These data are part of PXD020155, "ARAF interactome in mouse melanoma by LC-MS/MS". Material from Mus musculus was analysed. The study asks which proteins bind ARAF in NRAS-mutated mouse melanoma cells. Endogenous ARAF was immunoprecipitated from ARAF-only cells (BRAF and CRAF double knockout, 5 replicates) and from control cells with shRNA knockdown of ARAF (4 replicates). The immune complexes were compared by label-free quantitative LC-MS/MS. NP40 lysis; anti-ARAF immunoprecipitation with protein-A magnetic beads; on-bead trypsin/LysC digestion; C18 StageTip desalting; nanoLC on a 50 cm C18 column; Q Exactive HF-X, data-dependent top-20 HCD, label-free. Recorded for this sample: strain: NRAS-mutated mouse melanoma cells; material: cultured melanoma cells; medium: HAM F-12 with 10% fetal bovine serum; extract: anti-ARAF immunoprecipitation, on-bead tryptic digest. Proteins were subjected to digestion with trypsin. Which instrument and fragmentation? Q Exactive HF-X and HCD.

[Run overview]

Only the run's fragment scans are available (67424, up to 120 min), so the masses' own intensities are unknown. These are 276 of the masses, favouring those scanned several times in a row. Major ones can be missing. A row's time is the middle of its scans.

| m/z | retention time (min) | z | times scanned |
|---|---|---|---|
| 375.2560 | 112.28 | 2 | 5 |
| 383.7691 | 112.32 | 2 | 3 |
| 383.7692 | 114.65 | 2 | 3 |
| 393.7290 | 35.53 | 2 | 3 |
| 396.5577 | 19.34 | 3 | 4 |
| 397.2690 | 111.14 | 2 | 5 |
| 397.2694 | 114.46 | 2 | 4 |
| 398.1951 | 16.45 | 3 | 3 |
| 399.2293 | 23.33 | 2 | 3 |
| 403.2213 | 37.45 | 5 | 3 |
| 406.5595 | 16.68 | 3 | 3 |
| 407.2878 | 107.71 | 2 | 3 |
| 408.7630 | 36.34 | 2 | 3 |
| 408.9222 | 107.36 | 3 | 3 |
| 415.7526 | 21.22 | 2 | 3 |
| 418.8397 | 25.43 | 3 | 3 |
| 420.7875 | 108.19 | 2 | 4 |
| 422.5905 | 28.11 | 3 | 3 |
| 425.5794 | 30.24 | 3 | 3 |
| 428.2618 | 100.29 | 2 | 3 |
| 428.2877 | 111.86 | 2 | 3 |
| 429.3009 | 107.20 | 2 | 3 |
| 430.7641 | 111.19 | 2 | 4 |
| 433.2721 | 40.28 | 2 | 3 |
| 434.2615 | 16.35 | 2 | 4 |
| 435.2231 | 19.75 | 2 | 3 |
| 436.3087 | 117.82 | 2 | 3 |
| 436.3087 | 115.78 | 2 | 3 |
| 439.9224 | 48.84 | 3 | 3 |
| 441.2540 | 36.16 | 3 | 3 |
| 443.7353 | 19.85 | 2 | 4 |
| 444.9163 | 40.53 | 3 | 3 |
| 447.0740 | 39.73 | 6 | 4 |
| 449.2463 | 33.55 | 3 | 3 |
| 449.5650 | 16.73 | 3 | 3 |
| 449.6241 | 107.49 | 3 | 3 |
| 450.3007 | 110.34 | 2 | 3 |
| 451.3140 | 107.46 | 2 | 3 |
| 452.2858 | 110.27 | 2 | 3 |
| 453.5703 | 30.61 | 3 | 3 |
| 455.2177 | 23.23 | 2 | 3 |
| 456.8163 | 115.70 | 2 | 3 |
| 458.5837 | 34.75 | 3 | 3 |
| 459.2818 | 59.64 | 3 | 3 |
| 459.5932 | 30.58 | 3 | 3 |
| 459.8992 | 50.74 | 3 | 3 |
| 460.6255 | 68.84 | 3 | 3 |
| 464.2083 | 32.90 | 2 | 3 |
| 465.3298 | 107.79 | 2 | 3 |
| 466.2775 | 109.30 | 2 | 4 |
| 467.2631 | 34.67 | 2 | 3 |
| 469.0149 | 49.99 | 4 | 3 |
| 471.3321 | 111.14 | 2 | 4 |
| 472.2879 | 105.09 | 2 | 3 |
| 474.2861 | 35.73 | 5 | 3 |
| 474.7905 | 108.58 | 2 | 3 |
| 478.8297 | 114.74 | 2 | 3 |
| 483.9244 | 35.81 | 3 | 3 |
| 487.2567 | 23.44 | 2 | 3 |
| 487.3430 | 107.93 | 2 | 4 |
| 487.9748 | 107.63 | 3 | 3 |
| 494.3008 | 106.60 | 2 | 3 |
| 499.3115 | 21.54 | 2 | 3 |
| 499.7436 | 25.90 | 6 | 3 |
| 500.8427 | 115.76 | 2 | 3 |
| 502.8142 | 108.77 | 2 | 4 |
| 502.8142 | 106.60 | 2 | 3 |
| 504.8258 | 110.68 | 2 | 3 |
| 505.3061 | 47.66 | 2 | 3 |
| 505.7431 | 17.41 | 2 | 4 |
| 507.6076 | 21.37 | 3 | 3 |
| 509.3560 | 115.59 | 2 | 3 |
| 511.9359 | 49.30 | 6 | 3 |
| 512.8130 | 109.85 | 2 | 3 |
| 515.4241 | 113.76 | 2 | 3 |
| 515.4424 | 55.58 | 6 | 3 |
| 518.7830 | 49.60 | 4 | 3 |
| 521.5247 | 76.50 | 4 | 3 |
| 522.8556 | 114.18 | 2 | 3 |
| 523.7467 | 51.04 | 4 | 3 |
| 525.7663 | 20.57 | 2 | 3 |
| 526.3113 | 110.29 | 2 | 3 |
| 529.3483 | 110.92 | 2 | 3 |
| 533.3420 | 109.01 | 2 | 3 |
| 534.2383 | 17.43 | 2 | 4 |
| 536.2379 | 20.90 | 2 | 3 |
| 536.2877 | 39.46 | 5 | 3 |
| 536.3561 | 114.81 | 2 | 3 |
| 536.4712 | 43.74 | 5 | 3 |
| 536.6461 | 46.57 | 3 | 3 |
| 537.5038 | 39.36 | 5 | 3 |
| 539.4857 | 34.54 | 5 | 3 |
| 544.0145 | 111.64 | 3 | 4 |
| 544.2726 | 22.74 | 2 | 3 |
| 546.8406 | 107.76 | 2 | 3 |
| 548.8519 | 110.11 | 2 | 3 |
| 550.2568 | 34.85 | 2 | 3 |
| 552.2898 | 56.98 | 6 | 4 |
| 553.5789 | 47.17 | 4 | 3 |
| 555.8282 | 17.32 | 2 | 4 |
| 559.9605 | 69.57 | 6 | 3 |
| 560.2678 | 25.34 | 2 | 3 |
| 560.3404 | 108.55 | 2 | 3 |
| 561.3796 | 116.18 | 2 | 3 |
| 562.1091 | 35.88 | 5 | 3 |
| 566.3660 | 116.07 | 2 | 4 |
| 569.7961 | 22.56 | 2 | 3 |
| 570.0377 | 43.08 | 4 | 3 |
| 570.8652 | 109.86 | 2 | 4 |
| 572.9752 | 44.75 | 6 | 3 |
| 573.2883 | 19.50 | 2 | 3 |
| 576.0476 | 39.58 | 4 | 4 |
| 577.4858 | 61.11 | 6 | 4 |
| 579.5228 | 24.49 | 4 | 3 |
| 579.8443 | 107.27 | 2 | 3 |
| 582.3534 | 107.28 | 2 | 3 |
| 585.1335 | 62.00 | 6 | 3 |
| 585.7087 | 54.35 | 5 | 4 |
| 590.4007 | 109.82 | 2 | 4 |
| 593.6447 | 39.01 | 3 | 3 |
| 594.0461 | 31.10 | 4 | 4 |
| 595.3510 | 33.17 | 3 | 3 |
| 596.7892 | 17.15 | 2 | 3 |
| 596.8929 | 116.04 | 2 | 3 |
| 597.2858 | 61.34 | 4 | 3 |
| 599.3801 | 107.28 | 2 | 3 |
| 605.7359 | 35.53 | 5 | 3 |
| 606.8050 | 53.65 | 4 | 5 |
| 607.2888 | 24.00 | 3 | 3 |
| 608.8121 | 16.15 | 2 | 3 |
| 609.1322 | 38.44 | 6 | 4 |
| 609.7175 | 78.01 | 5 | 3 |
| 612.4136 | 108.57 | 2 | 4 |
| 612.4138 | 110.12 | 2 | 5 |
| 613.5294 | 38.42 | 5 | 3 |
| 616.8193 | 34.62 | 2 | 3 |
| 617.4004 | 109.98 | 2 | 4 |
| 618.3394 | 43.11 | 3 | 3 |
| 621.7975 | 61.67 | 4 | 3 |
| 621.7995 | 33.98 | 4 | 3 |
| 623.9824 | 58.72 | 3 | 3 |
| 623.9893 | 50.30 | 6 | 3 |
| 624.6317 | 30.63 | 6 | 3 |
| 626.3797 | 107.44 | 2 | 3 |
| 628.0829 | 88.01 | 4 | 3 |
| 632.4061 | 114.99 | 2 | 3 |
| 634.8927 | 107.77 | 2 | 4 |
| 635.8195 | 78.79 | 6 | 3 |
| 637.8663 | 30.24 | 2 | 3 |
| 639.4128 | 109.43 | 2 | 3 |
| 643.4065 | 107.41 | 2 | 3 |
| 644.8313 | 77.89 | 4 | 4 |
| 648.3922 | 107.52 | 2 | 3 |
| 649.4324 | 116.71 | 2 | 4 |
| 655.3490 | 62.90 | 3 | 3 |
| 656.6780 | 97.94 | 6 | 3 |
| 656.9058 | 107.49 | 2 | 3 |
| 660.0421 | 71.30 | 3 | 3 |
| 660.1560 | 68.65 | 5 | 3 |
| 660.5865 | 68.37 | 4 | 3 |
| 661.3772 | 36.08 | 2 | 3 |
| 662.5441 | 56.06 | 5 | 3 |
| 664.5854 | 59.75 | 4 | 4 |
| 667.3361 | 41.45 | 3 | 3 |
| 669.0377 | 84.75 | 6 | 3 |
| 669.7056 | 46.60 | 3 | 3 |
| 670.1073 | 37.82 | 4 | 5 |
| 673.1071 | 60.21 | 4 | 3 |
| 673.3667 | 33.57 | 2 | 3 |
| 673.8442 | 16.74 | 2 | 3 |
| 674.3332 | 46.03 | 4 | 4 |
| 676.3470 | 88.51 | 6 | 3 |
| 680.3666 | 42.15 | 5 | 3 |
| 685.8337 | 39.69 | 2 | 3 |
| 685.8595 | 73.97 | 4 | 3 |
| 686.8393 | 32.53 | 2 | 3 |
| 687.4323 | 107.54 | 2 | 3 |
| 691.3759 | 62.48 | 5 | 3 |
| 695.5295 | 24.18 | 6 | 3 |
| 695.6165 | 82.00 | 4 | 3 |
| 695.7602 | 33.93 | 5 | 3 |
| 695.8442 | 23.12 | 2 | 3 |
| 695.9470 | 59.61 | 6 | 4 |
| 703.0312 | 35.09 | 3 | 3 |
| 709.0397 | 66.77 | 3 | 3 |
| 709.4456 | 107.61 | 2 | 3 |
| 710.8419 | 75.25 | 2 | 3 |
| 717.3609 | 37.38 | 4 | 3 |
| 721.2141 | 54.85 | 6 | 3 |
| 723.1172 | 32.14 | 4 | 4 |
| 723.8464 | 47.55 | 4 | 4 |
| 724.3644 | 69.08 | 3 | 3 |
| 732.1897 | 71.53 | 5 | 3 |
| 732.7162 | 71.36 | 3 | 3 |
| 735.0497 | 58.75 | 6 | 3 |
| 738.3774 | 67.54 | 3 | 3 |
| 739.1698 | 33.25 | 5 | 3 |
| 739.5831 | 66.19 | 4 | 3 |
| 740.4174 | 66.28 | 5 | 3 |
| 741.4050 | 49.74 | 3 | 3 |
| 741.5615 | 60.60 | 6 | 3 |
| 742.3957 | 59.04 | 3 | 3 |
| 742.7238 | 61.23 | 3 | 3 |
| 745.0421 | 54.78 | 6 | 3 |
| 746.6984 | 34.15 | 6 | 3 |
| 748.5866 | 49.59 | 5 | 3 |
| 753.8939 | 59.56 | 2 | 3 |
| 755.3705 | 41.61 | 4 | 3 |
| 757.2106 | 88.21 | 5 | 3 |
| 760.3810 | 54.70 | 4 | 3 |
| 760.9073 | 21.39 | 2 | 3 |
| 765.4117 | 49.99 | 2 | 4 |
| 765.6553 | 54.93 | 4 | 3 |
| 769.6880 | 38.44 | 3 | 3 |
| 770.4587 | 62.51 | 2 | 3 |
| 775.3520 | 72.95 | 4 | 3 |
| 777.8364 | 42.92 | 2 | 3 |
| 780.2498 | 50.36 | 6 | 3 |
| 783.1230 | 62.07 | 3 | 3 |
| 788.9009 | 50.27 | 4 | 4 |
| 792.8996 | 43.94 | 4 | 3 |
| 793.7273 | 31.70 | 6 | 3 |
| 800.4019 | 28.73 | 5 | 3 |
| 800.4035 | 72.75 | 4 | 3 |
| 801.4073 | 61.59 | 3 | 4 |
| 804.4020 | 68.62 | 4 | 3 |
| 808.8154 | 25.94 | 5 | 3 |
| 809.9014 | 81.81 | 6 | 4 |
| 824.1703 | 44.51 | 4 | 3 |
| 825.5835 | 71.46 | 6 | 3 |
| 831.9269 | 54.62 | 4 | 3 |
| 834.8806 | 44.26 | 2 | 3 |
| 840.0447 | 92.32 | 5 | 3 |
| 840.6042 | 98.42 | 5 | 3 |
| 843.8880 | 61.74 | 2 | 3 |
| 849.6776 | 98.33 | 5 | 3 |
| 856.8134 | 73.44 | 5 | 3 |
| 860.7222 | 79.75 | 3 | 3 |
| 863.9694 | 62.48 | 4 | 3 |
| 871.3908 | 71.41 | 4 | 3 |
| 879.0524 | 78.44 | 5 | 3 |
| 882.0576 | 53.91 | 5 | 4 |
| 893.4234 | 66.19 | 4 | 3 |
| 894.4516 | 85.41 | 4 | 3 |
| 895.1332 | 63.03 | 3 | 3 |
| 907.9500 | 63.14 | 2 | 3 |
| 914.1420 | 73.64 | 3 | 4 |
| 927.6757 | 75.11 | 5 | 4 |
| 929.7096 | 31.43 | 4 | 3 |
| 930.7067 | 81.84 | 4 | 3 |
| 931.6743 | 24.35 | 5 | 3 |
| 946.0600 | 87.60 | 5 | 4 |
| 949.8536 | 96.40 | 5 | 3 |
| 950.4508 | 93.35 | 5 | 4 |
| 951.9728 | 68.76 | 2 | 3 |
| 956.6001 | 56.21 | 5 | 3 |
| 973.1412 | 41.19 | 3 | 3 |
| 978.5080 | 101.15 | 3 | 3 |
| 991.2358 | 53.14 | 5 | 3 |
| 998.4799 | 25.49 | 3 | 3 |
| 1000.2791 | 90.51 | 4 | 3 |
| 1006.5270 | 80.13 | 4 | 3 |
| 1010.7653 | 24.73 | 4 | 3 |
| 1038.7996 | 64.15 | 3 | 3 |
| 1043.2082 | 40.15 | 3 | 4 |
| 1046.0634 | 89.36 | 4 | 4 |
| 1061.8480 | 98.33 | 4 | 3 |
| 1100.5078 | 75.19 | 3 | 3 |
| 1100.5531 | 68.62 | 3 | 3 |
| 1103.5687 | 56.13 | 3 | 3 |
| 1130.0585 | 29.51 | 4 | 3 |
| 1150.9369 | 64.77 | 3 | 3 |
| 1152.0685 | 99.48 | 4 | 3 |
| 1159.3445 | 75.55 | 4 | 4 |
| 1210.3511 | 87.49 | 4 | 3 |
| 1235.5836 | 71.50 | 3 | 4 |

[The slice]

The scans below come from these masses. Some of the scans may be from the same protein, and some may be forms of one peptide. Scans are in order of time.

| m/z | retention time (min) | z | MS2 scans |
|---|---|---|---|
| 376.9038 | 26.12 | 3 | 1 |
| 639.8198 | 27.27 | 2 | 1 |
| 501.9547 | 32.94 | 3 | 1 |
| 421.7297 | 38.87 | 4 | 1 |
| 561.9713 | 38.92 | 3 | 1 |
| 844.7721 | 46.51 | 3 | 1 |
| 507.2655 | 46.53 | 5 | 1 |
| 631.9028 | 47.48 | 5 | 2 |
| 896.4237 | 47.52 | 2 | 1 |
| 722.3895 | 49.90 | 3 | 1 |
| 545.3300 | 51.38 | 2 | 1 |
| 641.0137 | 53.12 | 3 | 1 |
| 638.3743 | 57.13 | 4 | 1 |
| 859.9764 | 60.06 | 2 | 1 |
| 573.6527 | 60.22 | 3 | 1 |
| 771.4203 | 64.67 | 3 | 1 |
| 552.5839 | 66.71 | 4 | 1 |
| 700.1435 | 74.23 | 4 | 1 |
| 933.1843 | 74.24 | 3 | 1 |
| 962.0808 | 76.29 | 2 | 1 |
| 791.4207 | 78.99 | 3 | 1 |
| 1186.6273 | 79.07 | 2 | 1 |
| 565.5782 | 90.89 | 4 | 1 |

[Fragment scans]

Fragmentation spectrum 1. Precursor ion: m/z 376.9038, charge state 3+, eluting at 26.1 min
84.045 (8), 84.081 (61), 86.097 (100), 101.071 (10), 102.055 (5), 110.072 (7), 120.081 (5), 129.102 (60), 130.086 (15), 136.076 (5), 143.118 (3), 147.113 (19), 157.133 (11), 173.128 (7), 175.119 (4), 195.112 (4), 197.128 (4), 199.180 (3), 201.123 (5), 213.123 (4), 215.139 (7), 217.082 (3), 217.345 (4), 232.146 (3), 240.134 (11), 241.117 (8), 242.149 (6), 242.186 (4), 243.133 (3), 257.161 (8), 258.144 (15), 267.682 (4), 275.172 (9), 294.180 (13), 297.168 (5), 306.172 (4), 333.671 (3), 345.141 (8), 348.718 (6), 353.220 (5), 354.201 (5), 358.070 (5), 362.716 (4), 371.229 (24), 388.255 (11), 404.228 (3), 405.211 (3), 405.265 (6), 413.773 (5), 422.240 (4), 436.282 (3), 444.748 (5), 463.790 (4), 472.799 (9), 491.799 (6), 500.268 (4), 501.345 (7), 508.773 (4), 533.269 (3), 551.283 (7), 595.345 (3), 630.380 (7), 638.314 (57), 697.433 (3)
Ion assignments:
imm E-H2O	84.045
imm K-NH3	84.081
imm L/I	86.097
imm Q	101.071
imm E	102.055
y1-H2O+	129.102
y1-NH3+	130.086
y1+	147.113
b2-H2O+	240.134
b2-NH3+	241.117
y2-H2O+	257.161
b2+	258.144
y2+	275.172
b5-NH3++	306.172
b3-H2O+	353.220
b3-NH3+	354.201
b6-NH3++	362.716
b3+	371.229
y3+	388.255
y7++	436.282
b8++	491.799
int(ELKE)	500.268
y4+	501.345
y5+	630.380
Proposed peptide: KELKELIQK [high, 99%]

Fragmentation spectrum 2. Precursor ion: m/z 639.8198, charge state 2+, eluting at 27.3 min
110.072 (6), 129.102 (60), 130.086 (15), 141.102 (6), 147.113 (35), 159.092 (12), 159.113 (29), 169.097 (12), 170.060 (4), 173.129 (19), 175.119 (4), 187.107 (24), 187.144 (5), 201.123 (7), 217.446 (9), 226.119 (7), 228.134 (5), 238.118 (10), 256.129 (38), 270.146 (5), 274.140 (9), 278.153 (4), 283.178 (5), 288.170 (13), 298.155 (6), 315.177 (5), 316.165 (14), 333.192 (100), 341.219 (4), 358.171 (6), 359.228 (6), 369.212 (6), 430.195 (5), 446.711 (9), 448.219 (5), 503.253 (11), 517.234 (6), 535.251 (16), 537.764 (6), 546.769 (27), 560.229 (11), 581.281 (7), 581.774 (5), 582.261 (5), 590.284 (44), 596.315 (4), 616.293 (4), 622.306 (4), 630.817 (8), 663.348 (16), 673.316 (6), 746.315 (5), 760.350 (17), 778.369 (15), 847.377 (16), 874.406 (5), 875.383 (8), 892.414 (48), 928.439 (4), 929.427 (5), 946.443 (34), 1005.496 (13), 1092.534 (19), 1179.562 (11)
Ion assignments:
y1-H2O+	129.102
y1-NH3+	130.086
y1+	147.113
imm W	159.092
a2+	159.113
b2-H2O+	169.097
int(SI-CO)	173.129
b2+	187.107
int(SI)	201.123
int(IN)	228.134
b3-H2O+	256.129
b3+	274.140
y2-NH3+	316.165
y2+	333.192
int(NDK)	358.171
b4-H2O+	369.212
int(SIND)	430.195
y7++	446.711
y3+	448.219
y8++	503.253
y4-H2O+	517.234
y4+	535.251
y9-H2O++	537.764
y9++	546.769
y10-H2O++	581.281
y10-NH3++	581.774
y10++	590.284
b6+	616.293
p-H2O++	630.817
y5+	663.348
y6+	778.369
y7-H2O+	874.406
y7-NH3+	875.383
y7+	892.414
b9-H2O+	928.439
b9-NH3+	929.427
b9+	946.443
y8+	1005.496
y9+	1092.534
y10+	1179.562
Proposed peptide: VSSINDKSDWK [high, 99%]

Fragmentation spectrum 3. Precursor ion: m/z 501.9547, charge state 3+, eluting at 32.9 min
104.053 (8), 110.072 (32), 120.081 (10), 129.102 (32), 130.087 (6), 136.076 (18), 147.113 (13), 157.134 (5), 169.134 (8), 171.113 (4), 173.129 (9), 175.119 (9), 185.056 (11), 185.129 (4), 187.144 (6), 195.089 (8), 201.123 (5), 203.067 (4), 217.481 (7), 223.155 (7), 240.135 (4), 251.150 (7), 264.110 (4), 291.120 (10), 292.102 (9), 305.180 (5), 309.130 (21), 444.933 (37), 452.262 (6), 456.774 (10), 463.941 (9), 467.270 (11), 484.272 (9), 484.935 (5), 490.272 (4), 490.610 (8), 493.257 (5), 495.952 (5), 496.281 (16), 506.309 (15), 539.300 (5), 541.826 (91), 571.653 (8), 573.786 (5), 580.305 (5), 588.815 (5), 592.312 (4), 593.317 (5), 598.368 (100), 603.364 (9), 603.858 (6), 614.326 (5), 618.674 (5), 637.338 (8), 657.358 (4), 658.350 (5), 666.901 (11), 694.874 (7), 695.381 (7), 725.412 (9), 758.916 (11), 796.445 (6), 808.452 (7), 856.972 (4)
Ion assignments:
imm H	110.072
int(LA-CO)	157.134
int(AV)	171.113
y1+	175.119
int(LA)	185.129
int(GH)	195.089
int(HL-CO)	223.155
int(HL)	251.150
b3-H2O+	291.120
b3-NH3+	292.102
b3+	309.130
y12+++	444.933
y8++	456.774
y13+++	463.941
b5+	493.257
p-H2O+++	495.952
p-NH3+++	496.281
y9++	506.309
y10++	541.826
b6+	592.312
y11++	598.368
y12++	666.901
y6-NH3+	725.412
y7-NH3+	796.445
Proposed peptide: NGHLAVVAPRLNSR [fairly high, 90%]

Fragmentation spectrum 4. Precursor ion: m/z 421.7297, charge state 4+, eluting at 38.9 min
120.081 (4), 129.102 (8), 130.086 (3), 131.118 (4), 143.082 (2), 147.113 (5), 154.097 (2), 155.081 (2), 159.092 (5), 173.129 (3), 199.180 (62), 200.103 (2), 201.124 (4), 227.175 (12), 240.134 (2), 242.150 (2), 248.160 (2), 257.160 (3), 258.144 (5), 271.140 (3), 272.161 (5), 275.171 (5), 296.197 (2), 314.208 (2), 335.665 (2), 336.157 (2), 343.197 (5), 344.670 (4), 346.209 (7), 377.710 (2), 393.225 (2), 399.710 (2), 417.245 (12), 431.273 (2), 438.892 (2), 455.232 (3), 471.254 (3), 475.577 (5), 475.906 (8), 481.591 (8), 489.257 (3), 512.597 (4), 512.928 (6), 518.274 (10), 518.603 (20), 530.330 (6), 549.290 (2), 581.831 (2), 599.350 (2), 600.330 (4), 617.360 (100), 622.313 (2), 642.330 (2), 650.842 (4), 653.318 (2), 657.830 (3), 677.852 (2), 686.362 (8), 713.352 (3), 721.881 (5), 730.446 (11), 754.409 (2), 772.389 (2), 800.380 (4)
Ion assignments:
imm F	120.081
y1-H2O+	129.102
y1-NH3+	130.086
int(AA)	143.082
y1+	147.113
imm W	159.092
int(QA)	200.103
b2+	242.150
y2-H2O+	257.160
y2-NH3+	258.144
int(QAA)	271.140
y2+	275.171
y5++	377.710
y3+	431.273
y11+++	481.591
y8-NH3++	549.290
y4-NH3+	600.330
y9-NH3++	642.330
y9++	650.842
y10-NH3++	677.852
y10++	686.362
y11++	721.881
y5+	754.409
Proposed peptide: IQAAWRGFHWRQK [high, 99%]
Further peaks fit a co-eluting peptide: LISLAAQK, charge 2, m/z 422.27; its peaks: b2+ 227.175, b3+ 314.208, y3+ 346.209, y4+ 417.245, y5+ 530.330, y6+ 617.360, y7+ 730.446

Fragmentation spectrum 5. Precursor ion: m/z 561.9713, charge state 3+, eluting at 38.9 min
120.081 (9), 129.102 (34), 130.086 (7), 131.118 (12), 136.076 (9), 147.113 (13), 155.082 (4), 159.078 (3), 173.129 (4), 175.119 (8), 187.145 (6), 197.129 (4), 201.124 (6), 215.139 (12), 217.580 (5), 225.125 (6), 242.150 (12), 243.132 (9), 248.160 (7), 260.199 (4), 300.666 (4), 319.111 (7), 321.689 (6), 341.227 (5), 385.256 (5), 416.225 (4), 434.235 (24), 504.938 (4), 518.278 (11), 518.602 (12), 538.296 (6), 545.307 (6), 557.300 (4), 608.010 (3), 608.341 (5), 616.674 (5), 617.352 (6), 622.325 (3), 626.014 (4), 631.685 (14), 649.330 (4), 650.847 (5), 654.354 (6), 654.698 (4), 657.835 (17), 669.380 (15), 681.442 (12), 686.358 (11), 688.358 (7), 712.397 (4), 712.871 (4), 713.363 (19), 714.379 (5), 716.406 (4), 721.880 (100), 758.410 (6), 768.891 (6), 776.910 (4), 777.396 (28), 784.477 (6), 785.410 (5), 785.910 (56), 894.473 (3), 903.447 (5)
The same neutral mass as scan 4, at another charge and at about the same time. Recurring here: that scan's b2+, y1+, y9++, y10++ and y11++.
Ion assignments:
imm F	120.081
y1-H2O+	129.102
y1-NH3+	130.086
y1+	147.113
b2-NH3+	225.125
b2+	242.150
y4-NH3++	300.666
y4+	617.352
y9++	650.847
y10++	686.358
y11-NH3++	713.363
y11++	721.880
y12-NH3++	777.396
y12++	785.910
Proposed peptide: IQAAWRGFHWRQK [high, 99%]

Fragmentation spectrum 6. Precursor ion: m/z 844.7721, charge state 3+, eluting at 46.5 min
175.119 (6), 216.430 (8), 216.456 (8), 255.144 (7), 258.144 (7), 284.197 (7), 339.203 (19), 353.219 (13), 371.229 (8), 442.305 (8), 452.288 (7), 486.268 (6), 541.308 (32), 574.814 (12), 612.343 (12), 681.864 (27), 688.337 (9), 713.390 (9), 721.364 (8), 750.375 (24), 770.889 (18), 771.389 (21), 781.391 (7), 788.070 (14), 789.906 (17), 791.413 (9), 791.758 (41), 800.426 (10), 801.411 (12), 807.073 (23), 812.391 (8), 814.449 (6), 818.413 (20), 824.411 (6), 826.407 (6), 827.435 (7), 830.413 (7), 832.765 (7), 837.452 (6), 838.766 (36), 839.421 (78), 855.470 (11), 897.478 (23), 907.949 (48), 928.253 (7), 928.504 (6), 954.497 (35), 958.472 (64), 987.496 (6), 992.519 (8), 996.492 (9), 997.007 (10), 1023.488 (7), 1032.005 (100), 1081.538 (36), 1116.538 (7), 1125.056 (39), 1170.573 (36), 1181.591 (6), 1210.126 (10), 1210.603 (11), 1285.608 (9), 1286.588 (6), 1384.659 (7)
Ion assignments:
y1+	175.119
y2-NH3+	255.144
int(GLS)	258.144
b3+	284.197
b4-H2O+	353.219
b4+	371.229
b5-H2O+	452.288
y5+	541.308
b10++	574.814
y6+	612.343
b12++	681.864
y7+	713.390
y21+++	750.375
y15++	770.889
y15++ iso1	771.389
b14-NH3++	781.391
y22+++	788.070
b14++	789.906
y8+	800.426
y23+++	807.073
b15++	818.413
y16-H2O++	830.413
b8-H2O+	837.452
p-H2O+++	838.766
y16++	839.421
b8+	855.470
y9+	897.478
y17++	907.949
y10+	954.497
y18++	958.472
b19-H2O++	987.496
b9+	992.519
b19++	996.492
y19-NH3++	1023.488
y19++	1032.005
y20++	1081.538
y21-NH3++	1116.538
y21++	1125.056
y12+	1170.573
y22++	1181.591
y13+	1285.608
y14+	1384.659
Proposed peptide: LGLSVFTHHRVDSEGPSTAPTAPR [high, 99%]

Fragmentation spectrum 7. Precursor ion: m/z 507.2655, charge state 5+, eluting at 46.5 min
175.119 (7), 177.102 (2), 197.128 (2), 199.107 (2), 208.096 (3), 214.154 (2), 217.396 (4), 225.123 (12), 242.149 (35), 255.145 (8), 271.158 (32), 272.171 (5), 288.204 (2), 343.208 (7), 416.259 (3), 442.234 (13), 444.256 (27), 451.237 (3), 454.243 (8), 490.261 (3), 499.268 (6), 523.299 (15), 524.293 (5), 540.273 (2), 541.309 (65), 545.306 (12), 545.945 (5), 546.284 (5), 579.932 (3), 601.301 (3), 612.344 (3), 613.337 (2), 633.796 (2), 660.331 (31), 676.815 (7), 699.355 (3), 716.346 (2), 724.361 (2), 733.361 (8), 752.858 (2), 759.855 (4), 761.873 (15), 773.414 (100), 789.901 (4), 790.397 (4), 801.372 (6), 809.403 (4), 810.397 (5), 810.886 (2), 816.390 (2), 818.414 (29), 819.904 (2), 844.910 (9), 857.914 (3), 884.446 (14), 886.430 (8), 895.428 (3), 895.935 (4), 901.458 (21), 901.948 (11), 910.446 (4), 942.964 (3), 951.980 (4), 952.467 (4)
Same neutral mass as scan 6, at another charge and at about the same time. Recurring here: scan 6's b14++, b15++, y1+, y5+ and y6+.
Ion assignments:
y1+	175.119
int(PT)	199.107
y2-NH3+	255.145
y5++	271.158
y2+	272.171
y3+	343.208
y4+	444.256
y5-H2O+	523.299
y5+	541.309
b15+++	545.945
b15+++ iso1	546.284
y6+	612.344
b14++	789.901
b14++ iso1	790.397
b15-H2O++	809.403
b15++	818.414
b17-H2O++	901.458
b17-NH3++	901.948
b18-H2O++	951.980
b18-NH3++	952.467
Proposed peptide: LGLSVFTHHRVDSEGPSTAPTAPR [fairly high, 90%]

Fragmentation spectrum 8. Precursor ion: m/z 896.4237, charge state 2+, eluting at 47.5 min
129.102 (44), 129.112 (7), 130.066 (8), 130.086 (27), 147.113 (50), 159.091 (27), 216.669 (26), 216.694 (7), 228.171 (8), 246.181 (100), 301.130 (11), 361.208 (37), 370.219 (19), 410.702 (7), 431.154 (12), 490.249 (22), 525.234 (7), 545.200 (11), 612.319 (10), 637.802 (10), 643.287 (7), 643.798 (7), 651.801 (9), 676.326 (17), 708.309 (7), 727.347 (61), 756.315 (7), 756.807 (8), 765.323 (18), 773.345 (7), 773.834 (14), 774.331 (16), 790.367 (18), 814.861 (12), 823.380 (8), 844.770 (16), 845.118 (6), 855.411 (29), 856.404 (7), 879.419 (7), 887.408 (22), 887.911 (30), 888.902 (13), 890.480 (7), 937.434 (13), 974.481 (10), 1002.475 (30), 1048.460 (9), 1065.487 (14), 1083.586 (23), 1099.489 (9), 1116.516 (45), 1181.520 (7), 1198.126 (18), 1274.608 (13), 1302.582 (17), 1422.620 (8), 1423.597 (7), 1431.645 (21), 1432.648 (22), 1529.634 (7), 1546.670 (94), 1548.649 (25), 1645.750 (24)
Ion assignments:
y1-H2O+	129.102
imm R	129.112
y1-NH3+	130.086
y1+	147.113
imm W	159.091
y2-H2O+	228.171
y2+	246.181
int(NW)	301.130
y3+	361.208
b4+	370.219
int(WED)	431.154
y4+	490.249
int(NWED)	545.200
b7+	612.319
b12-NH3++	643.287
b12++	651.801
y5+	676.326
b8+	727.347
b14-NH3++	765.323
y6-NH3+	773.345
b14++	773.834
b14++ iso1	774.331
y6+	790.367
b15-NH3++	814.861
b15++	823.380
b9+	855.411
p-H2O++	887.408
p-NH3++	887.911
y7+	937.434
a10+	974.481
b10+	1002.475
y8-NH3+	1048.460
y8+	1065.487
b11-NH3+	1099.489
b11+	1116.516
a12+	1274.608
b12+	1302.582
y12+	1422.620
b13+	1431.645
b13+ iso1	1432.648
b14-NH3+	1529.634
b14+	1546.670
b15+	1645.750
Proposed peptide: GGVRGGQDQFNWEDVK [high, 99%]

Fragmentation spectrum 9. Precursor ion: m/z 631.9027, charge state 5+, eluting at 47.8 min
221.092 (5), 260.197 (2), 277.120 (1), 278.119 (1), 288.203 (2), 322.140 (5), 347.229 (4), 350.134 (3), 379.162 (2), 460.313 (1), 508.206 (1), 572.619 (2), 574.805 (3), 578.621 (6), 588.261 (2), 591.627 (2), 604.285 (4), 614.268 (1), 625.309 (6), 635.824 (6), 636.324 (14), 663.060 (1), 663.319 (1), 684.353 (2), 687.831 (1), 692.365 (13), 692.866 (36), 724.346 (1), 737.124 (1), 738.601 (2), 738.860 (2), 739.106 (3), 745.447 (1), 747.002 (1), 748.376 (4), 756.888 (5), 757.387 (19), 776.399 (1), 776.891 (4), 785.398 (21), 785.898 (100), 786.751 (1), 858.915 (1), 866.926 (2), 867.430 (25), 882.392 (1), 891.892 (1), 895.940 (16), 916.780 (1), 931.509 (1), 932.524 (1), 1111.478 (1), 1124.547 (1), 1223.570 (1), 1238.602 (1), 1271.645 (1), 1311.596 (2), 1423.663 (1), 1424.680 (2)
Ion assignments: none made
Proposed peptide: no confident match

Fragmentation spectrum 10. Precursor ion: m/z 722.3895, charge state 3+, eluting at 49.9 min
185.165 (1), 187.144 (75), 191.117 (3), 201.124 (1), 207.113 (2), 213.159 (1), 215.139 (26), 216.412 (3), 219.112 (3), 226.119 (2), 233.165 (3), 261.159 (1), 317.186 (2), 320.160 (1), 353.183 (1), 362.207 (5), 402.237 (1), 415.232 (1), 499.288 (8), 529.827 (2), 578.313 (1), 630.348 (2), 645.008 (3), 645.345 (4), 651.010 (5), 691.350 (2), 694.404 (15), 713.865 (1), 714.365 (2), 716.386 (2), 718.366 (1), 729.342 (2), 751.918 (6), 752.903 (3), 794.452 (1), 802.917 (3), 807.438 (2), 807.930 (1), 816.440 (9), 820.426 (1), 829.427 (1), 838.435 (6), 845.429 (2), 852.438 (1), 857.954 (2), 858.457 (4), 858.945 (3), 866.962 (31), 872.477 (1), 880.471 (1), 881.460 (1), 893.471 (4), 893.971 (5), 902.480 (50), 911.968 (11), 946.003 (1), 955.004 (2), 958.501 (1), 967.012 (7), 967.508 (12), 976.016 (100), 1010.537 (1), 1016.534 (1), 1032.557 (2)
Ion assignments:
a2+	187.144
int(FA-CO)	191.117
int(SL)	201.124
b2+	215.139
int(FA)	219.112
int(LF-CO)	233.165
int(LF)	261.159
int(FAT)	320.160
b3+	362.207
y7++	402.237
b4-H2O+	415.232
y9++	529.827
y6-NH3+	630.348
y17+++	651.010
y12++	694.404
p-H2O+++	716.386
y13++	751.918
y14-H2O++	807.438
y14-NH3++	807.930
y14++	816.440
y15-H2O++	857.954
y15-NH3++	858.457
y15++	866.962
y16-H2O++	893.471
y16-NH3++	893.971
y16++	902.480
y17-H2O++	967.012
y17-NH3++	967.508
y17++	976.016
y18++	1032.557
Proposed peptide: TLFATEDSLEVRRQSLATK [high, 99%]

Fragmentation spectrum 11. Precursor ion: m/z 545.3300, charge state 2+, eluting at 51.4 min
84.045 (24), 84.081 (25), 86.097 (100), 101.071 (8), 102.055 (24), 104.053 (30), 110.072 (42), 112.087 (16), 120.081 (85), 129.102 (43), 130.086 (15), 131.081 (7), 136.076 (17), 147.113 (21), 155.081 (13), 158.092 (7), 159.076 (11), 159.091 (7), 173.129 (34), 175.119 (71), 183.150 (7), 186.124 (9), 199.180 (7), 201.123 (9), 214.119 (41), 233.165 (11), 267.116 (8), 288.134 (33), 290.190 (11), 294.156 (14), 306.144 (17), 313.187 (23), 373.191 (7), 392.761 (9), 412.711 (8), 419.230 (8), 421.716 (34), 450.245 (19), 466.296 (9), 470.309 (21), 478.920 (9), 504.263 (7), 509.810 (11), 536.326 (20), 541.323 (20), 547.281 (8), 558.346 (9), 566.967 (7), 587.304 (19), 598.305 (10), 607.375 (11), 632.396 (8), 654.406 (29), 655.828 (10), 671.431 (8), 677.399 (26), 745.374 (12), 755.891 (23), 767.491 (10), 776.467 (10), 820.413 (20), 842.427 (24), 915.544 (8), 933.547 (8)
Ion assignments:
imm L/I	86.097
imm R-NH3	112.087
imm F	120.081
a2+	131.081
y1-NH3+	158.092
b2+	159.076
y1+	175.119
b3-H2O+	288.134
b3+	306.144
y6++	392.761
b4+	419.230
y7++	466.296
y8++	509.810
p-H2O++	536.326
y4-NH3+	541.323
y4+	558.346
y5-NH3+	654.406
y5+	671.431
y6-NH3+	767.491
b8+	915.544
Proposed peptide: ASFLLNLRR [high, 99%]

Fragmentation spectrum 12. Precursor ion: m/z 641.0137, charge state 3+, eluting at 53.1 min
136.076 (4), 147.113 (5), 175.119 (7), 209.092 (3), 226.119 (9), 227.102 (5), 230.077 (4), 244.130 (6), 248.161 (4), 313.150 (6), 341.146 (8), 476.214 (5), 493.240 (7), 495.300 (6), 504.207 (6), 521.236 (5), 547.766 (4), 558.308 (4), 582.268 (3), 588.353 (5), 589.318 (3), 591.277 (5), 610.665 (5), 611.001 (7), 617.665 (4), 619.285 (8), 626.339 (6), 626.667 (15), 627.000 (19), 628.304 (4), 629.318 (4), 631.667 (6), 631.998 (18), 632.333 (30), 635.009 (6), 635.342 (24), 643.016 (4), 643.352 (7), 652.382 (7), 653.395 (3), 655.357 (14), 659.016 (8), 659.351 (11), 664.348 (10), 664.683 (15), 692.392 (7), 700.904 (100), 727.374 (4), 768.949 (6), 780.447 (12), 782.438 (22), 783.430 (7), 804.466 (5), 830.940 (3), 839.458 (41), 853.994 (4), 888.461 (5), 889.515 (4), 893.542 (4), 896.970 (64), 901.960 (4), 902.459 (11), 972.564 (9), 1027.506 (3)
Ion assignments:
imm Y	136.076
y1+	175.119
b2-H2O+	226.119
b2-NH3+	227.102
int(DN)	230.077
b2+	244.130
int(PQS)	313.150
b3-NH3+	341.146
int(YPQS)	476.214
a4+	493.240
y8++	495.300
b4-NH3+	504.207
b4+	521.236
y10++	588.353
p-H2O+++	635.009
p-NH3+++	635.342
y11++	652.382
y12-NH3++	692.392
y12++	700.904
y13++	782.438
y14-NH3++	830.940
y14++	839.458
y15-NH3++	888.461
y15++	896.970
y8-NH3+	972.564
Proposed peptide: KDNYPQSVPRLFISTR [high, 99%]

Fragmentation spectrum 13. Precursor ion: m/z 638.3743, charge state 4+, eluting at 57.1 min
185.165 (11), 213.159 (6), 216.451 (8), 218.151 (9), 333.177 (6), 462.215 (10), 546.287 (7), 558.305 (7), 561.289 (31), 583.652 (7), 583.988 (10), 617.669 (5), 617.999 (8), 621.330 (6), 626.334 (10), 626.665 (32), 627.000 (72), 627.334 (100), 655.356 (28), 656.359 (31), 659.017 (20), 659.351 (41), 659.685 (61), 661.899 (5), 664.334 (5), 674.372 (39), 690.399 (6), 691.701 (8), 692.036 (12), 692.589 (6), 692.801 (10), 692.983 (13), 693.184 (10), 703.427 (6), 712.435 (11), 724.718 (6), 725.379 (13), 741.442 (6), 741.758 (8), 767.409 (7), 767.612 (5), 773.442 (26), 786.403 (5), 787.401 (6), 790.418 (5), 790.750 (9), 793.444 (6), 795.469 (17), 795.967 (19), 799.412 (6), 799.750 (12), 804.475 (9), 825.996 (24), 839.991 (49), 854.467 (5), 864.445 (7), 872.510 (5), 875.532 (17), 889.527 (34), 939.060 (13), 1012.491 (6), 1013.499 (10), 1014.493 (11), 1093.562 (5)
Ion assignments:
y2+	218.151
y3+	333.177
y4+	462.215
y5+	561.289
y6-H2O+	656.359
b11++	661.899
y6+	674.372
b12-H2O++	703.427
b12++	712.435
y7+	773.442
b14-H2O++	795.469
b14-NH3++	795.967
b14++	804.475
b15++	839.991
y8+	872.510
b16++	889.527
b17++	939.060
Proposed peptide: GYKPRPRQLLLTPSAVVIVEDAK [fairly high, 90%]

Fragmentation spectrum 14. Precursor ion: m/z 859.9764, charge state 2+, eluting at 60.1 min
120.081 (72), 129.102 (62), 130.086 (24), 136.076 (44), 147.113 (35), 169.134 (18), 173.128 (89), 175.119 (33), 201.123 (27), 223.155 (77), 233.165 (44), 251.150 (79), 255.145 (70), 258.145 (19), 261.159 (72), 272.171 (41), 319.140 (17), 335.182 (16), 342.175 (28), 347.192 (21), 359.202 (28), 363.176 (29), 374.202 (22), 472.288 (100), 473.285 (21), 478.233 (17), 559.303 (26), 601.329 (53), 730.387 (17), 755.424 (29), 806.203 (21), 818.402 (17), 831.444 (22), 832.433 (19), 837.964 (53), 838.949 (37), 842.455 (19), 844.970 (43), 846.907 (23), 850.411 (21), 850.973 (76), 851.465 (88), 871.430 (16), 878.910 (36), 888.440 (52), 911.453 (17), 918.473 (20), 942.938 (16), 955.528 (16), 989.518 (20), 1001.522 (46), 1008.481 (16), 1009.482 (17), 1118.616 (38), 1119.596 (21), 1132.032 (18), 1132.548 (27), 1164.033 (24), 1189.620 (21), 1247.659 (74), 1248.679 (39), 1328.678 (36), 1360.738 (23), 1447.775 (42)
Ion assignments:
imm F	120.081
int(IS-CO)	173.128
y1+	175.119
int(IS)	201.123
a2+	233.165
y2-NH3+	255.145
b2+	261.159
y2+	272.171
y3-NH3+	342.175
y3+	359.202
y4+	472.288
y5+	601.329
p-H2O++	850.973
p-NH3++	851.465
y8+	888.440
y9+	1001.522
b10+	1118.616
b11+	1247.659
y12-NH3+	1328.678
b12+	1360.738
b13+	1447.775
Proposed peptide: LFISTRLGTEEISPR [high, 99%]

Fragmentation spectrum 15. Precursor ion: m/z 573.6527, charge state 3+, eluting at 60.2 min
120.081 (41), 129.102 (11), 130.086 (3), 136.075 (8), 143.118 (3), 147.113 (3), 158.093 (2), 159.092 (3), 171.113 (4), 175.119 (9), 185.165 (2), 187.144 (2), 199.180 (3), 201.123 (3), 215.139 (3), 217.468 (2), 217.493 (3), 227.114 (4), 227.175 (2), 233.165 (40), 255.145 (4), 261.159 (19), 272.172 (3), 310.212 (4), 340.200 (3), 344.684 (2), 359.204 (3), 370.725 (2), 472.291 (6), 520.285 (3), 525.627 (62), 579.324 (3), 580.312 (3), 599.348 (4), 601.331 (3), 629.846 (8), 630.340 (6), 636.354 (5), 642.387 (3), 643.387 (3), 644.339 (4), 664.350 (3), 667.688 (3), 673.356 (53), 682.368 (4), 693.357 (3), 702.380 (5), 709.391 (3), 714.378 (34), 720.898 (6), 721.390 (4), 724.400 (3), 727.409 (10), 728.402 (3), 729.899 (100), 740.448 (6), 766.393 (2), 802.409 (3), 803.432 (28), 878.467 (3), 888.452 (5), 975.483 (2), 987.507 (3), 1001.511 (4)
The same neutral mass as scan 14, at another charge and at about the same time. Recurring here: scan 14's b2+, y1+, y2+, y3+, y4+, y5+ and y8+.
Ion assignments:
imm F	120.081
int(LG-CO)	143.118
y1-NH3+	158.093
int(LG)	171.113
y1+	175.119
int(IS)	201.123
a2+	233.165
y2-NH3+	255.145
b2+	261.159
y2+	272.172
y3+	359.204
y4+	472.291
y10++	579.324
y5+	601.331
y11++	629.846
y12-H2O++	664.350
y12++	673.356
y13-H2O++	720.898
y13-NH3++	721.390
b13++	724.400
y13++	729.899
y14++	803.432
y8+	888.452
Proposed peptide: LFISTRLGTEEISPR [high, 98%]

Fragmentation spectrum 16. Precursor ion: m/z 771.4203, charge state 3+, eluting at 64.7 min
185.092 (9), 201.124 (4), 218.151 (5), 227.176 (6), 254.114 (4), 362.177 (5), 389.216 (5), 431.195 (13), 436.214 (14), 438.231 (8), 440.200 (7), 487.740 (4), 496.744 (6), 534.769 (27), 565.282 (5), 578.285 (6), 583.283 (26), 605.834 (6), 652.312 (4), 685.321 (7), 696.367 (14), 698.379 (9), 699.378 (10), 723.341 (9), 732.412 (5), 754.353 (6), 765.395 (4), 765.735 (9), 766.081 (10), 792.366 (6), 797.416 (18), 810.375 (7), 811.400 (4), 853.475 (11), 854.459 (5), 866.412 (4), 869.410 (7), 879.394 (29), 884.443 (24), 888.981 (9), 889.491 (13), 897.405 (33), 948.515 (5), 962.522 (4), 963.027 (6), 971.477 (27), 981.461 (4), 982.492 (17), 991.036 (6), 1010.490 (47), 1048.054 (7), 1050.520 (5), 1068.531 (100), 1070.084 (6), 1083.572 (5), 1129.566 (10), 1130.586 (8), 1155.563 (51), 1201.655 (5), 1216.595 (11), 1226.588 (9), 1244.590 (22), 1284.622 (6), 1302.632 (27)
Ion assignments:
y2-NH3+	201.124
y2+	218.151
y4+	389.216
b14++	732.412
p-NH3+++	765.735
b16++	853.475
b17++	888.981
y9+	948.515
b18++	962.522
b18++ iso1	963.027
b19++	991.036
b20++	1048.054
b21++	1083.572
Proposed peptide: GGAVRDRLLQSNPVLEAFGNAK [fairly high, 90%]
Further peaks fit a co-eluting peptide: YRSASSASSLFSPSSTLFSSSR, charge 3, m/z 771.38; its peaks: y4+ 436.214, y5+ 583.283, y6+ 696.367, b7+ 723.341, y7+ 797.416, b8+ 810.375, y8+ 884.443, b9+ 897.405, y9+ 971.477, b10+ 1010.490, y10+ 1068.531, y11+ 1155.563, b12+ 1244.590, y12+ 1302.632

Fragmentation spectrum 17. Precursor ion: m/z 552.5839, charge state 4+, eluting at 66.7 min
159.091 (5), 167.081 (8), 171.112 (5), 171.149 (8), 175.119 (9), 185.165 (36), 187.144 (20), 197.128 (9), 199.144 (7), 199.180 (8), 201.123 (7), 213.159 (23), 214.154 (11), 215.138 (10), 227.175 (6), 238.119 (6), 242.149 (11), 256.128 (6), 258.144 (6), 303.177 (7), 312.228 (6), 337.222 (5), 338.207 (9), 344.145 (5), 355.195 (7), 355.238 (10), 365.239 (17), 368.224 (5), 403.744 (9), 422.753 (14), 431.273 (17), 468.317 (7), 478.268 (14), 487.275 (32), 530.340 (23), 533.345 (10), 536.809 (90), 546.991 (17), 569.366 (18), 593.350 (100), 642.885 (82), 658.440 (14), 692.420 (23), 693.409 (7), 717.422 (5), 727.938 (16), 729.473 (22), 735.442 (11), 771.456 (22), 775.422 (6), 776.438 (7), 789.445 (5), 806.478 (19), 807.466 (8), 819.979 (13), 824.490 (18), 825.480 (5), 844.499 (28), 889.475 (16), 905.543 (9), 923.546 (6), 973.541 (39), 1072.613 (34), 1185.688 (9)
Ion assignments:
int(AV)	171.112
int(VV-CO)	171.149
y1+	175.119
int(VI-CO)	185.165
int(LT-CO)	187.144
int(LT-H2O)	197.128
int(VV)	199.144
int(LL-CO)	199.180
int(VI)	213.159
a2+	214.154
int(LT)	215.138
int(LL)	227.175
int(PSA-H2O)	238.119
b2+	242.149
int(PSA)	256.128
int(SAV)	258.144
y2+	303.177
int(VVI)	312.228
b3-H2O+	337.222
b3-NH3+	338.207
int(VED)	344.145
int(PSAV)	355.195
y6++	365.239
y7++	422.753
y3+	431.273
b4+	468.317
y8-H2O++	478.268
y8++	487.275
y4+	530.340
y9++	536.809
y15+++	546.991
b5+	569.366
y10++	593.350
y11++	642.885
y5+	658.440
y12++	692.420
y13++	727.938
y6+	729.473
b7-H2O+	735.442
y14++	771.456
b8-H2O+	806.478
b8-NH3+	807.466
y15++	819.979
b8+	824.490
y7+	844.499
b9-H2O+	905.543
y8+	973.541
y9+	1072.613
y10+	1185.688
Proposed peptide: QLLLTPSAVVIVEDAKVKQR [high, 99%]

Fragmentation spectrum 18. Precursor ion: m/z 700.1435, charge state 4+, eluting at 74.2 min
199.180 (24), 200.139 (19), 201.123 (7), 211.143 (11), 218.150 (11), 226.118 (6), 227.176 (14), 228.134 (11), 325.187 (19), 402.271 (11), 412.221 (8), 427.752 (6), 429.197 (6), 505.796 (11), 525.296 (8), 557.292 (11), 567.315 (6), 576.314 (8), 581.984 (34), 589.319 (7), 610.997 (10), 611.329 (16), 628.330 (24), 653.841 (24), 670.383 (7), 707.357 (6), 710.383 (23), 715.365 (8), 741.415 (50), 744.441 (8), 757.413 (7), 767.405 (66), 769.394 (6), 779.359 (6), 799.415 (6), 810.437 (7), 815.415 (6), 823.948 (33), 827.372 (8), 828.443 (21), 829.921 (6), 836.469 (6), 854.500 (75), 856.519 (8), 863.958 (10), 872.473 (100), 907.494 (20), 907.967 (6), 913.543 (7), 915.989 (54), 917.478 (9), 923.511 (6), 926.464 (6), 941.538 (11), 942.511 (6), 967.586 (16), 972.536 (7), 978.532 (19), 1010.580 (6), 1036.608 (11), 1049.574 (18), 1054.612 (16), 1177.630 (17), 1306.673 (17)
Ion assignments:
a2+	199.180
y2-H2O+	200.139
y2-NH3+	201.123
int(PL)	211.143
y2+	218.150
b2+	227.176
int(LN)	228.134
int(PLN)	325.187
y4+	402.271
int(SPLN)	412.221
b8++	427.752
int(GEEL)	429.197
y10++	525.296
int(PLNLE)	567.315
y16+++	581.984
y11++	589.319
y17+++	610.997
y17+++ iso1	611.329
y12++	653.841
y13++	710.383
b7+	741.415
y7+	744.441
y14++	767.405
y15++	823.948
b8+	854.500
y16-NH3++	863.958
y16++	872.473
y8+	907.494
y17++	915.989
b9+	967.586
y18++	972.536
y9+	978.532
b10-H2O+	1036.608
y10+	1049.574
b10+	1054.612
y11+	1177.630
y12+	1306.673
Proposed peptide: IIAKGEELLSPLNLEQAAYARDALAK [high, 99%]

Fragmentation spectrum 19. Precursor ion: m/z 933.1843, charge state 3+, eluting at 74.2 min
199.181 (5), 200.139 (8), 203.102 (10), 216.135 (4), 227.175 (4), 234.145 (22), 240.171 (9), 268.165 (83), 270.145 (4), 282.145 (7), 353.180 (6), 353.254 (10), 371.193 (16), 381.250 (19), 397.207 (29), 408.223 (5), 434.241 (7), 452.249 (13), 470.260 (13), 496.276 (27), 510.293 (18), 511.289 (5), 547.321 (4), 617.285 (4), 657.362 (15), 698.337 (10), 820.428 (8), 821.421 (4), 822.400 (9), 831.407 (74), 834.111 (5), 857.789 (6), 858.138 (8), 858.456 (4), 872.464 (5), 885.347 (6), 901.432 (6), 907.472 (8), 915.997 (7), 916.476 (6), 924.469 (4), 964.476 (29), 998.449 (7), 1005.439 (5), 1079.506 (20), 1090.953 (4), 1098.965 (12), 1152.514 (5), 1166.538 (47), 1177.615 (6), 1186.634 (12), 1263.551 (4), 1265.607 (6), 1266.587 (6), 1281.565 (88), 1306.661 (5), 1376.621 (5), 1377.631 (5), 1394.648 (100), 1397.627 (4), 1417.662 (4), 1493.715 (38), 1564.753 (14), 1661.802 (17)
Same neutral mass as scan 18, in a different charge state and at about the same time. Recurring here: that scan's b2+, y11+, y12+, y16++ and y17++.
Ion assignments:
a2+	199.181
y2-H2O+	200.139
b2+	227.175
y23+++	834.111
y24+++	857.789
y16++	872.464
y17-NH3++	907.472
y17++	915.997
y11+	1177.615
y22++	1186.634
y12+	1306.661
Proposed peptide: IIAKGEELLSPLNLEQAAYARDALAK [low, 60%]; else none of these [low, 40%]

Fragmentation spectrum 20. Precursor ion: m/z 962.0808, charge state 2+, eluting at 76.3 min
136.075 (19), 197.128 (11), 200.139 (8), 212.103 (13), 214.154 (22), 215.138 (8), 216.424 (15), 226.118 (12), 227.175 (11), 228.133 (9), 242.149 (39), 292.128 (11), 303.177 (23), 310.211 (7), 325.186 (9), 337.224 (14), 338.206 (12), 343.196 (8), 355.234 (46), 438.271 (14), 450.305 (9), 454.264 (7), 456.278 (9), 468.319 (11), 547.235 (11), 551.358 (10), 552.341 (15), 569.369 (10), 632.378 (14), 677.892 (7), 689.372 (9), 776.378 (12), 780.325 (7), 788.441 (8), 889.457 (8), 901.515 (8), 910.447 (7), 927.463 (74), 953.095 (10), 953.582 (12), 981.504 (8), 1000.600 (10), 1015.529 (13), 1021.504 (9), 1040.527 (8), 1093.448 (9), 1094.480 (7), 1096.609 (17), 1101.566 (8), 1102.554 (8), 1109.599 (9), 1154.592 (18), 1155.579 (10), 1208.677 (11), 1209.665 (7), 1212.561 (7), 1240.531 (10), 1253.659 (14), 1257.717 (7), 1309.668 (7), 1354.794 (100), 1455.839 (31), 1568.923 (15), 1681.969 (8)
Against scan 17, the neutral mass is about 284.16 Da lighter. The peaks in common include scan 17's b2+, b4+ and b5+. Moved by the same mass, divided by the ion's charge: scan 17's y8+ to 689.372 (y6+ here), y9+ to 788.441 (y7+ here), y15++ to 677.892 (y13++ here).
Ion assignments:
int(LT-H2O)	197.128
int(AK)	200.139
a2+	214.154
int(LT)	215.138
int(LL)	227.175
b2+	242.149
b3-H2O+	337.224
b3-NH3+	338.206
b3+	355.234
b4-H2O+	450.305
int(PSAVV)	454.264
b4+	468.319
b5-H2O+	551.358
b5-NH3+	552.341
b5+	569.369
y13++	677.892
y6+	689.372
y7+	788.441
p-NH3++	953.582
y9+	1000.600
y12+	1257.717
y13+	1354.794
y14+	1455.839
y15+	1568.923
Proposed peptide: QLLLTPSAVVIVEDAKVK [fairly high, 90%]

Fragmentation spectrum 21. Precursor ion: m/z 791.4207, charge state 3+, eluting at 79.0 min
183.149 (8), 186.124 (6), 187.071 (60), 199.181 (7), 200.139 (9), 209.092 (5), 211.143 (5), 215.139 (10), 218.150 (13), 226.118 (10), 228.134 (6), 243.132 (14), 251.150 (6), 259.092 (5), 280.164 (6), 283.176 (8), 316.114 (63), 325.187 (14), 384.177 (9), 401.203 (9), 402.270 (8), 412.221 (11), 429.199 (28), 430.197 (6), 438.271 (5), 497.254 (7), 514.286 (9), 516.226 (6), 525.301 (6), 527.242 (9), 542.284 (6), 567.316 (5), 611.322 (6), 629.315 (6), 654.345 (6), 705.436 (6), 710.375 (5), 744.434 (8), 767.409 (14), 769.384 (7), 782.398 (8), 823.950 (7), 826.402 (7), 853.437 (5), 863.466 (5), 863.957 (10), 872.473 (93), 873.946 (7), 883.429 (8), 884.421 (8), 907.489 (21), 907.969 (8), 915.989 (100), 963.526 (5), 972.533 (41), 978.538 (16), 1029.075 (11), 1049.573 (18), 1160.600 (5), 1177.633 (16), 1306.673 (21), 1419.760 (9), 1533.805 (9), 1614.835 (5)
Against scan 18, the neutral mass is about 425.30 Da lighter. Shared peaks include that scan's y10+, y11+, y12+, y14++, y15++, y16++, y17++ and y18++. Shifted by that mass: scan 18's b7+ to 316.114 (b3+ here), b8+ to 429.199 (b4+ here), b9+ to 542.284 (b5+ here), b10+ to 629.315 (b6+ here).
Ion assignments:
int(PL-CO)	183.149
b2+	187.071
y2-H2O+	200.139
int(PL)	211.143
int(EL-CO)	215.139
y2+	218.150
int(LN)	228.134
int(EL)	243.132
int(EE)	259.092
b3+	316.114
int(PLN)	325.187
a4+	401.203
y4+	402.270
int(SPLN)	412.221
b4+	429.199
int(PLNL)	438.271
a5+	514.286
b5+	542.284
int(PLNLE)	567.316
b6+	629.315
y7+	744.434
y14++	767.409
y15++	823.950
y16-H2O++	863.466
y16-NH3++	863.957
y16++	872.473
y17++	915.989
y18-H2O++	963.526
y18++	972.533
y9+	978.538
y19++	1029.075
y10+	1049.573
y11-NH3+	1160.600
y11+	1177.633
y12+	1306.673
y13+	1419.760
y14+	1533.805
Proposed peptide: GEELLSPLNLEQAAYARDALAK [high, 99%]

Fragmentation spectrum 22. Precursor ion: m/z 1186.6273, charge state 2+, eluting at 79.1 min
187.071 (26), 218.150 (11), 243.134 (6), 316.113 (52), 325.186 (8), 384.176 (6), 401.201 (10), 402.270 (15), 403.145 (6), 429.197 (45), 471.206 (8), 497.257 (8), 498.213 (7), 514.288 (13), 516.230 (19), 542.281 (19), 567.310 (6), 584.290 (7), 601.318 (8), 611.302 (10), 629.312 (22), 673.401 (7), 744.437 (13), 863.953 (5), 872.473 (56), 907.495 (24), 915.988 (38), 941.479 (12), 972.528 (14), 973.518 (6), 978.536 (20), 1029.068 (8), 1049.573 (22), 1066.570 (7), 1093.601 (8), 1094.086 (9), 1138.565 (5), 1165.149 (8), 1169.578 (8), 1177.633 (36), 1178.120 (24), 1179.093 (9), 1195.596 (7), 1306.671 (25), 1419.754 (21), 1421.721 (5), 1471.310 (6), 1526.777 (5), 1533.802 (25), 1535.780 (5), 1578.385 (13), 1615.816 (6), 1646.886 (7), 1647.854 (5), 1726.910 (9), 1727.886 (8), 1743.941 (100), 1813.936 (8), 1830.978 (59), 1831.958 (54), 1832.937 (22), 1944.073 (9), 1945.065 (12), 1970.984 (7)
The same neutral mass as scan 21, at another charge and at about the same time. The peaks in common include scan 21's y11+, y12+, y13+, y14+, y16++, y17++, y18++ and y19++.
Ion assignments:
b2+	187.071
y2+	218.150
int(EL)	243.134
b3+	316.113
int(PLN)	325.186
a4+	401.201
y4+	402.270
b4+	429.197
a5+	514.288
b5+	542.281
int(PLNLE)	567.310
a6+	601.318
b6-H2O+	611.302
b6+	629.312
y6+	673.401
y7+	744.437
y16-NH3++	863.953
y16++	872.473
y8+	907.495
y17++	915.988
y18++	972.528
y9+	978.536
y19++	1029.068
y10+	1049.573
b10+	1066.570
y20++	1093.601
y11+	1177.633
p-NH3++	1178.120
y12+	1306.671
y13+	1419.754
y14+	1533.802
y15+	1646.886
y16-NH3+	1726.910
y16+	1743.941
y17-NH3+	1813.936
y17+	1830.978
y18+	1944.073
y18+ iso1	1945.065
b18+	1970.984
Proposed peptide: GEELLSPLNLEQAAYARDALAK [high, 99%]

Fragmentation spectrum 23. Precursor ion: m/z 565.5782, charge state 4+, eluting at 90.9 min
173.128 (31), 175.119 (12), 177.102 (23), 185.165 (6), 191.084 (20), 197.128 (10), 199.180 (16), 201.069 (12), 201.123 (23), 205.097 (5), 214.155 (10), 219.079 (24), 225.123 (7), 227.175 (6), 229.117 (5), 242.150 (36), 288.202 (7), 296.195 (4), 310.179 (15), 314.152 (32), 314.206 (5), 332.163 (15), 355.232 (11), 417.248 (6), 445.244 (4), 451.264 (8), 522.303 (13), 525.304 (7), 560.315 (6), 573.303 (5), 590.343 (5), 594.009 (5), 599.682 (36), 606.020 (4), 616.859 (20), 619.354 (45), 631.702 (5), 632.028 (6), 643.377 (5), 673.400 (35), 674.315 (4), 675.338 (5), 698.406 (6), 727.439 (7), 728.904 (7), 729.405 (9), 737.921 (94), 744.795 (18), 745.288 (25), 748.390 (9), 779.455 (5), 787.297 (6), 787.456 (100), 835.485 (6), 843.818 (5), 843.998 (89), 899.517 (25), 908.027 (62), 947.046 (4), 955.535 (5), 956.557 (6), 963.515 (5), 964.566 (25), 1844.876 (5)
Ion assignments:
int(SL-CO)	173.128
y1+	175.119
a2+	191.084
int(LL-CO)	199.180
b2-H2O+	201.069
int(SL)	201.123
int(LQ-CO)	214.155
b2+	219.079
int(LL)	227.175
int(VE)	229.117
int(LQ)	242.150
y2+	288.202
int(SLL-H2O)	296.195
y5++	310.179
b3-H2O+	314.152
int(SLL)	314.206
b3+	332.163
int(LLQ)	355.232
a4+	417.248
b4+	445.244
y3+	451.264
y4+	522.303
y13+++	525.304
y9++	560.315
b5+	573.303
y10++	616.859
y5+	619.354
y16+++	643.377
y11++	673.400
y12-H2O++	728.904
y12-NH3++	729.405
y12++	737.921
y6+	748.390
y13++	787.456
y14-NH3++	835.485
y14++	843.998
y15-NH3++	899.517
y15++	908.027
y8+	963.515
y16++	964.566
Proposed peptide: MSLLQLVEILRSKEPAYIR [high, 99%]

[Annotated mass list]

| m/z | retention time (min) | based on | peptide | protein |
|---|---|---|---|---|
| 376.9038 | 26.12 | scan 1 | KELKELIQK | S100a6 |
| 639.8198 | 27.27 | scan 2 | VSSINDKSDWK | Myo1c |
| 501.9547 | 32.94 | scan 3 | NGHLAVVAPRLNSR | Myo1c |
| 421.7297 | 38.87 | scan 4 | IQAAWRGFHWRQK | Myo1c |
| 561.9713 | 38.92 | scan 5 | IQAAWRGFHWRQK | Myo1c |
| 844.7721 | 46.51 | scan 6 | LGLSVFTHHRVDSEGPSTAPTAPR | Mmtag2 |
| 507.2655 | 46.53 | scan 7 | LGLSVFTHHRVDSEGPSTAPTAPR | Mmtag2 |
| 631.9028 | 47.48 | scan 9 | unlabelled | - |
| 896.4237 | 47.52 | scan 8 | GGVRGGQDQFNWEDVK | Mmtag2 |
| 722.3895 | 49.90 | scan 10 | TLFATEDSLEVRRQSLATK | Myo1c |
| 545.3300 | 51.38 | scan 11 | ASFLLNLRR | Myo1c |
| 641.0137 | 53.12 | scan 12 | KDNYPQSVPRLFISTR | Myo1c |
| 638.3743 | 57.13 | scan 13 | GYKPRPRQLLLTPSAVVIVEDAK | Myo1c |
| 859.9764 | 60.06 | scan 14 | LFISTRLGTEEISPR | Myo1c |
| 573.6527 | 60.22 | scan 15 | LFISTRLGTEEISPR | Myo1c |
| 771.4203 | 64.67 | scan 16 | GGAVRDRLLQSNPVLEAFGNAK | Myo1c |
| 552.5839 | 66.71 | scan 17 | QLLLTPSAVVIVEDAKVKQR | Myo1c |
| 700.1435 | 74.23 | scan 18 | IIAKGEELLSPLNLEQAAYARDALAK | Myo1c |
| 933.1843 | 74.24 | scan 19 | IIAKGEELLSPLNLEQAAYARDALAK (uncertain) | Myo1c, if the peptide is right |
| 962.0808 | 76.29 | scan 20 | QLLLTPSAVVIVEDAKVK | Myo1c |
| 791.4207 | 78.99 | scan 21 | GEELLSPLNLEQAAYARDALAK | Myo1c |
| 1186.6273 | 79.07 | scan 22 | GEELLSPLNLEQAAYARDALAK | Myo1c |
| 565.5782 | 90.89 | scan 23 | MSLLQLVEILRSKEPAYIR | Myo1c |

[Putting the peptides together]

- Scans 2, 3, 4, 5, 10, 11, 12, 13, 14, 15, 16, 17, 18, 20, 21, 22 and 23: 14 peptides of Unconventional myosin-Ic (Myo1c, Q9WTI7). These scans cover residues 167-188, 275-285, 358-383, 606-624, 722-753, 814-822, 885-909, 932-958 and 1050-1063 of its 1063 residues. Scan 19 may belong here too.
- Scans 6, 7 and 8: 2 peptides of Multiple myeloma tumor-associated protein 2 homolog (Mmtag2, Q99LX5). These scans cover residues 7-22 and 143-166 of its 260 residues.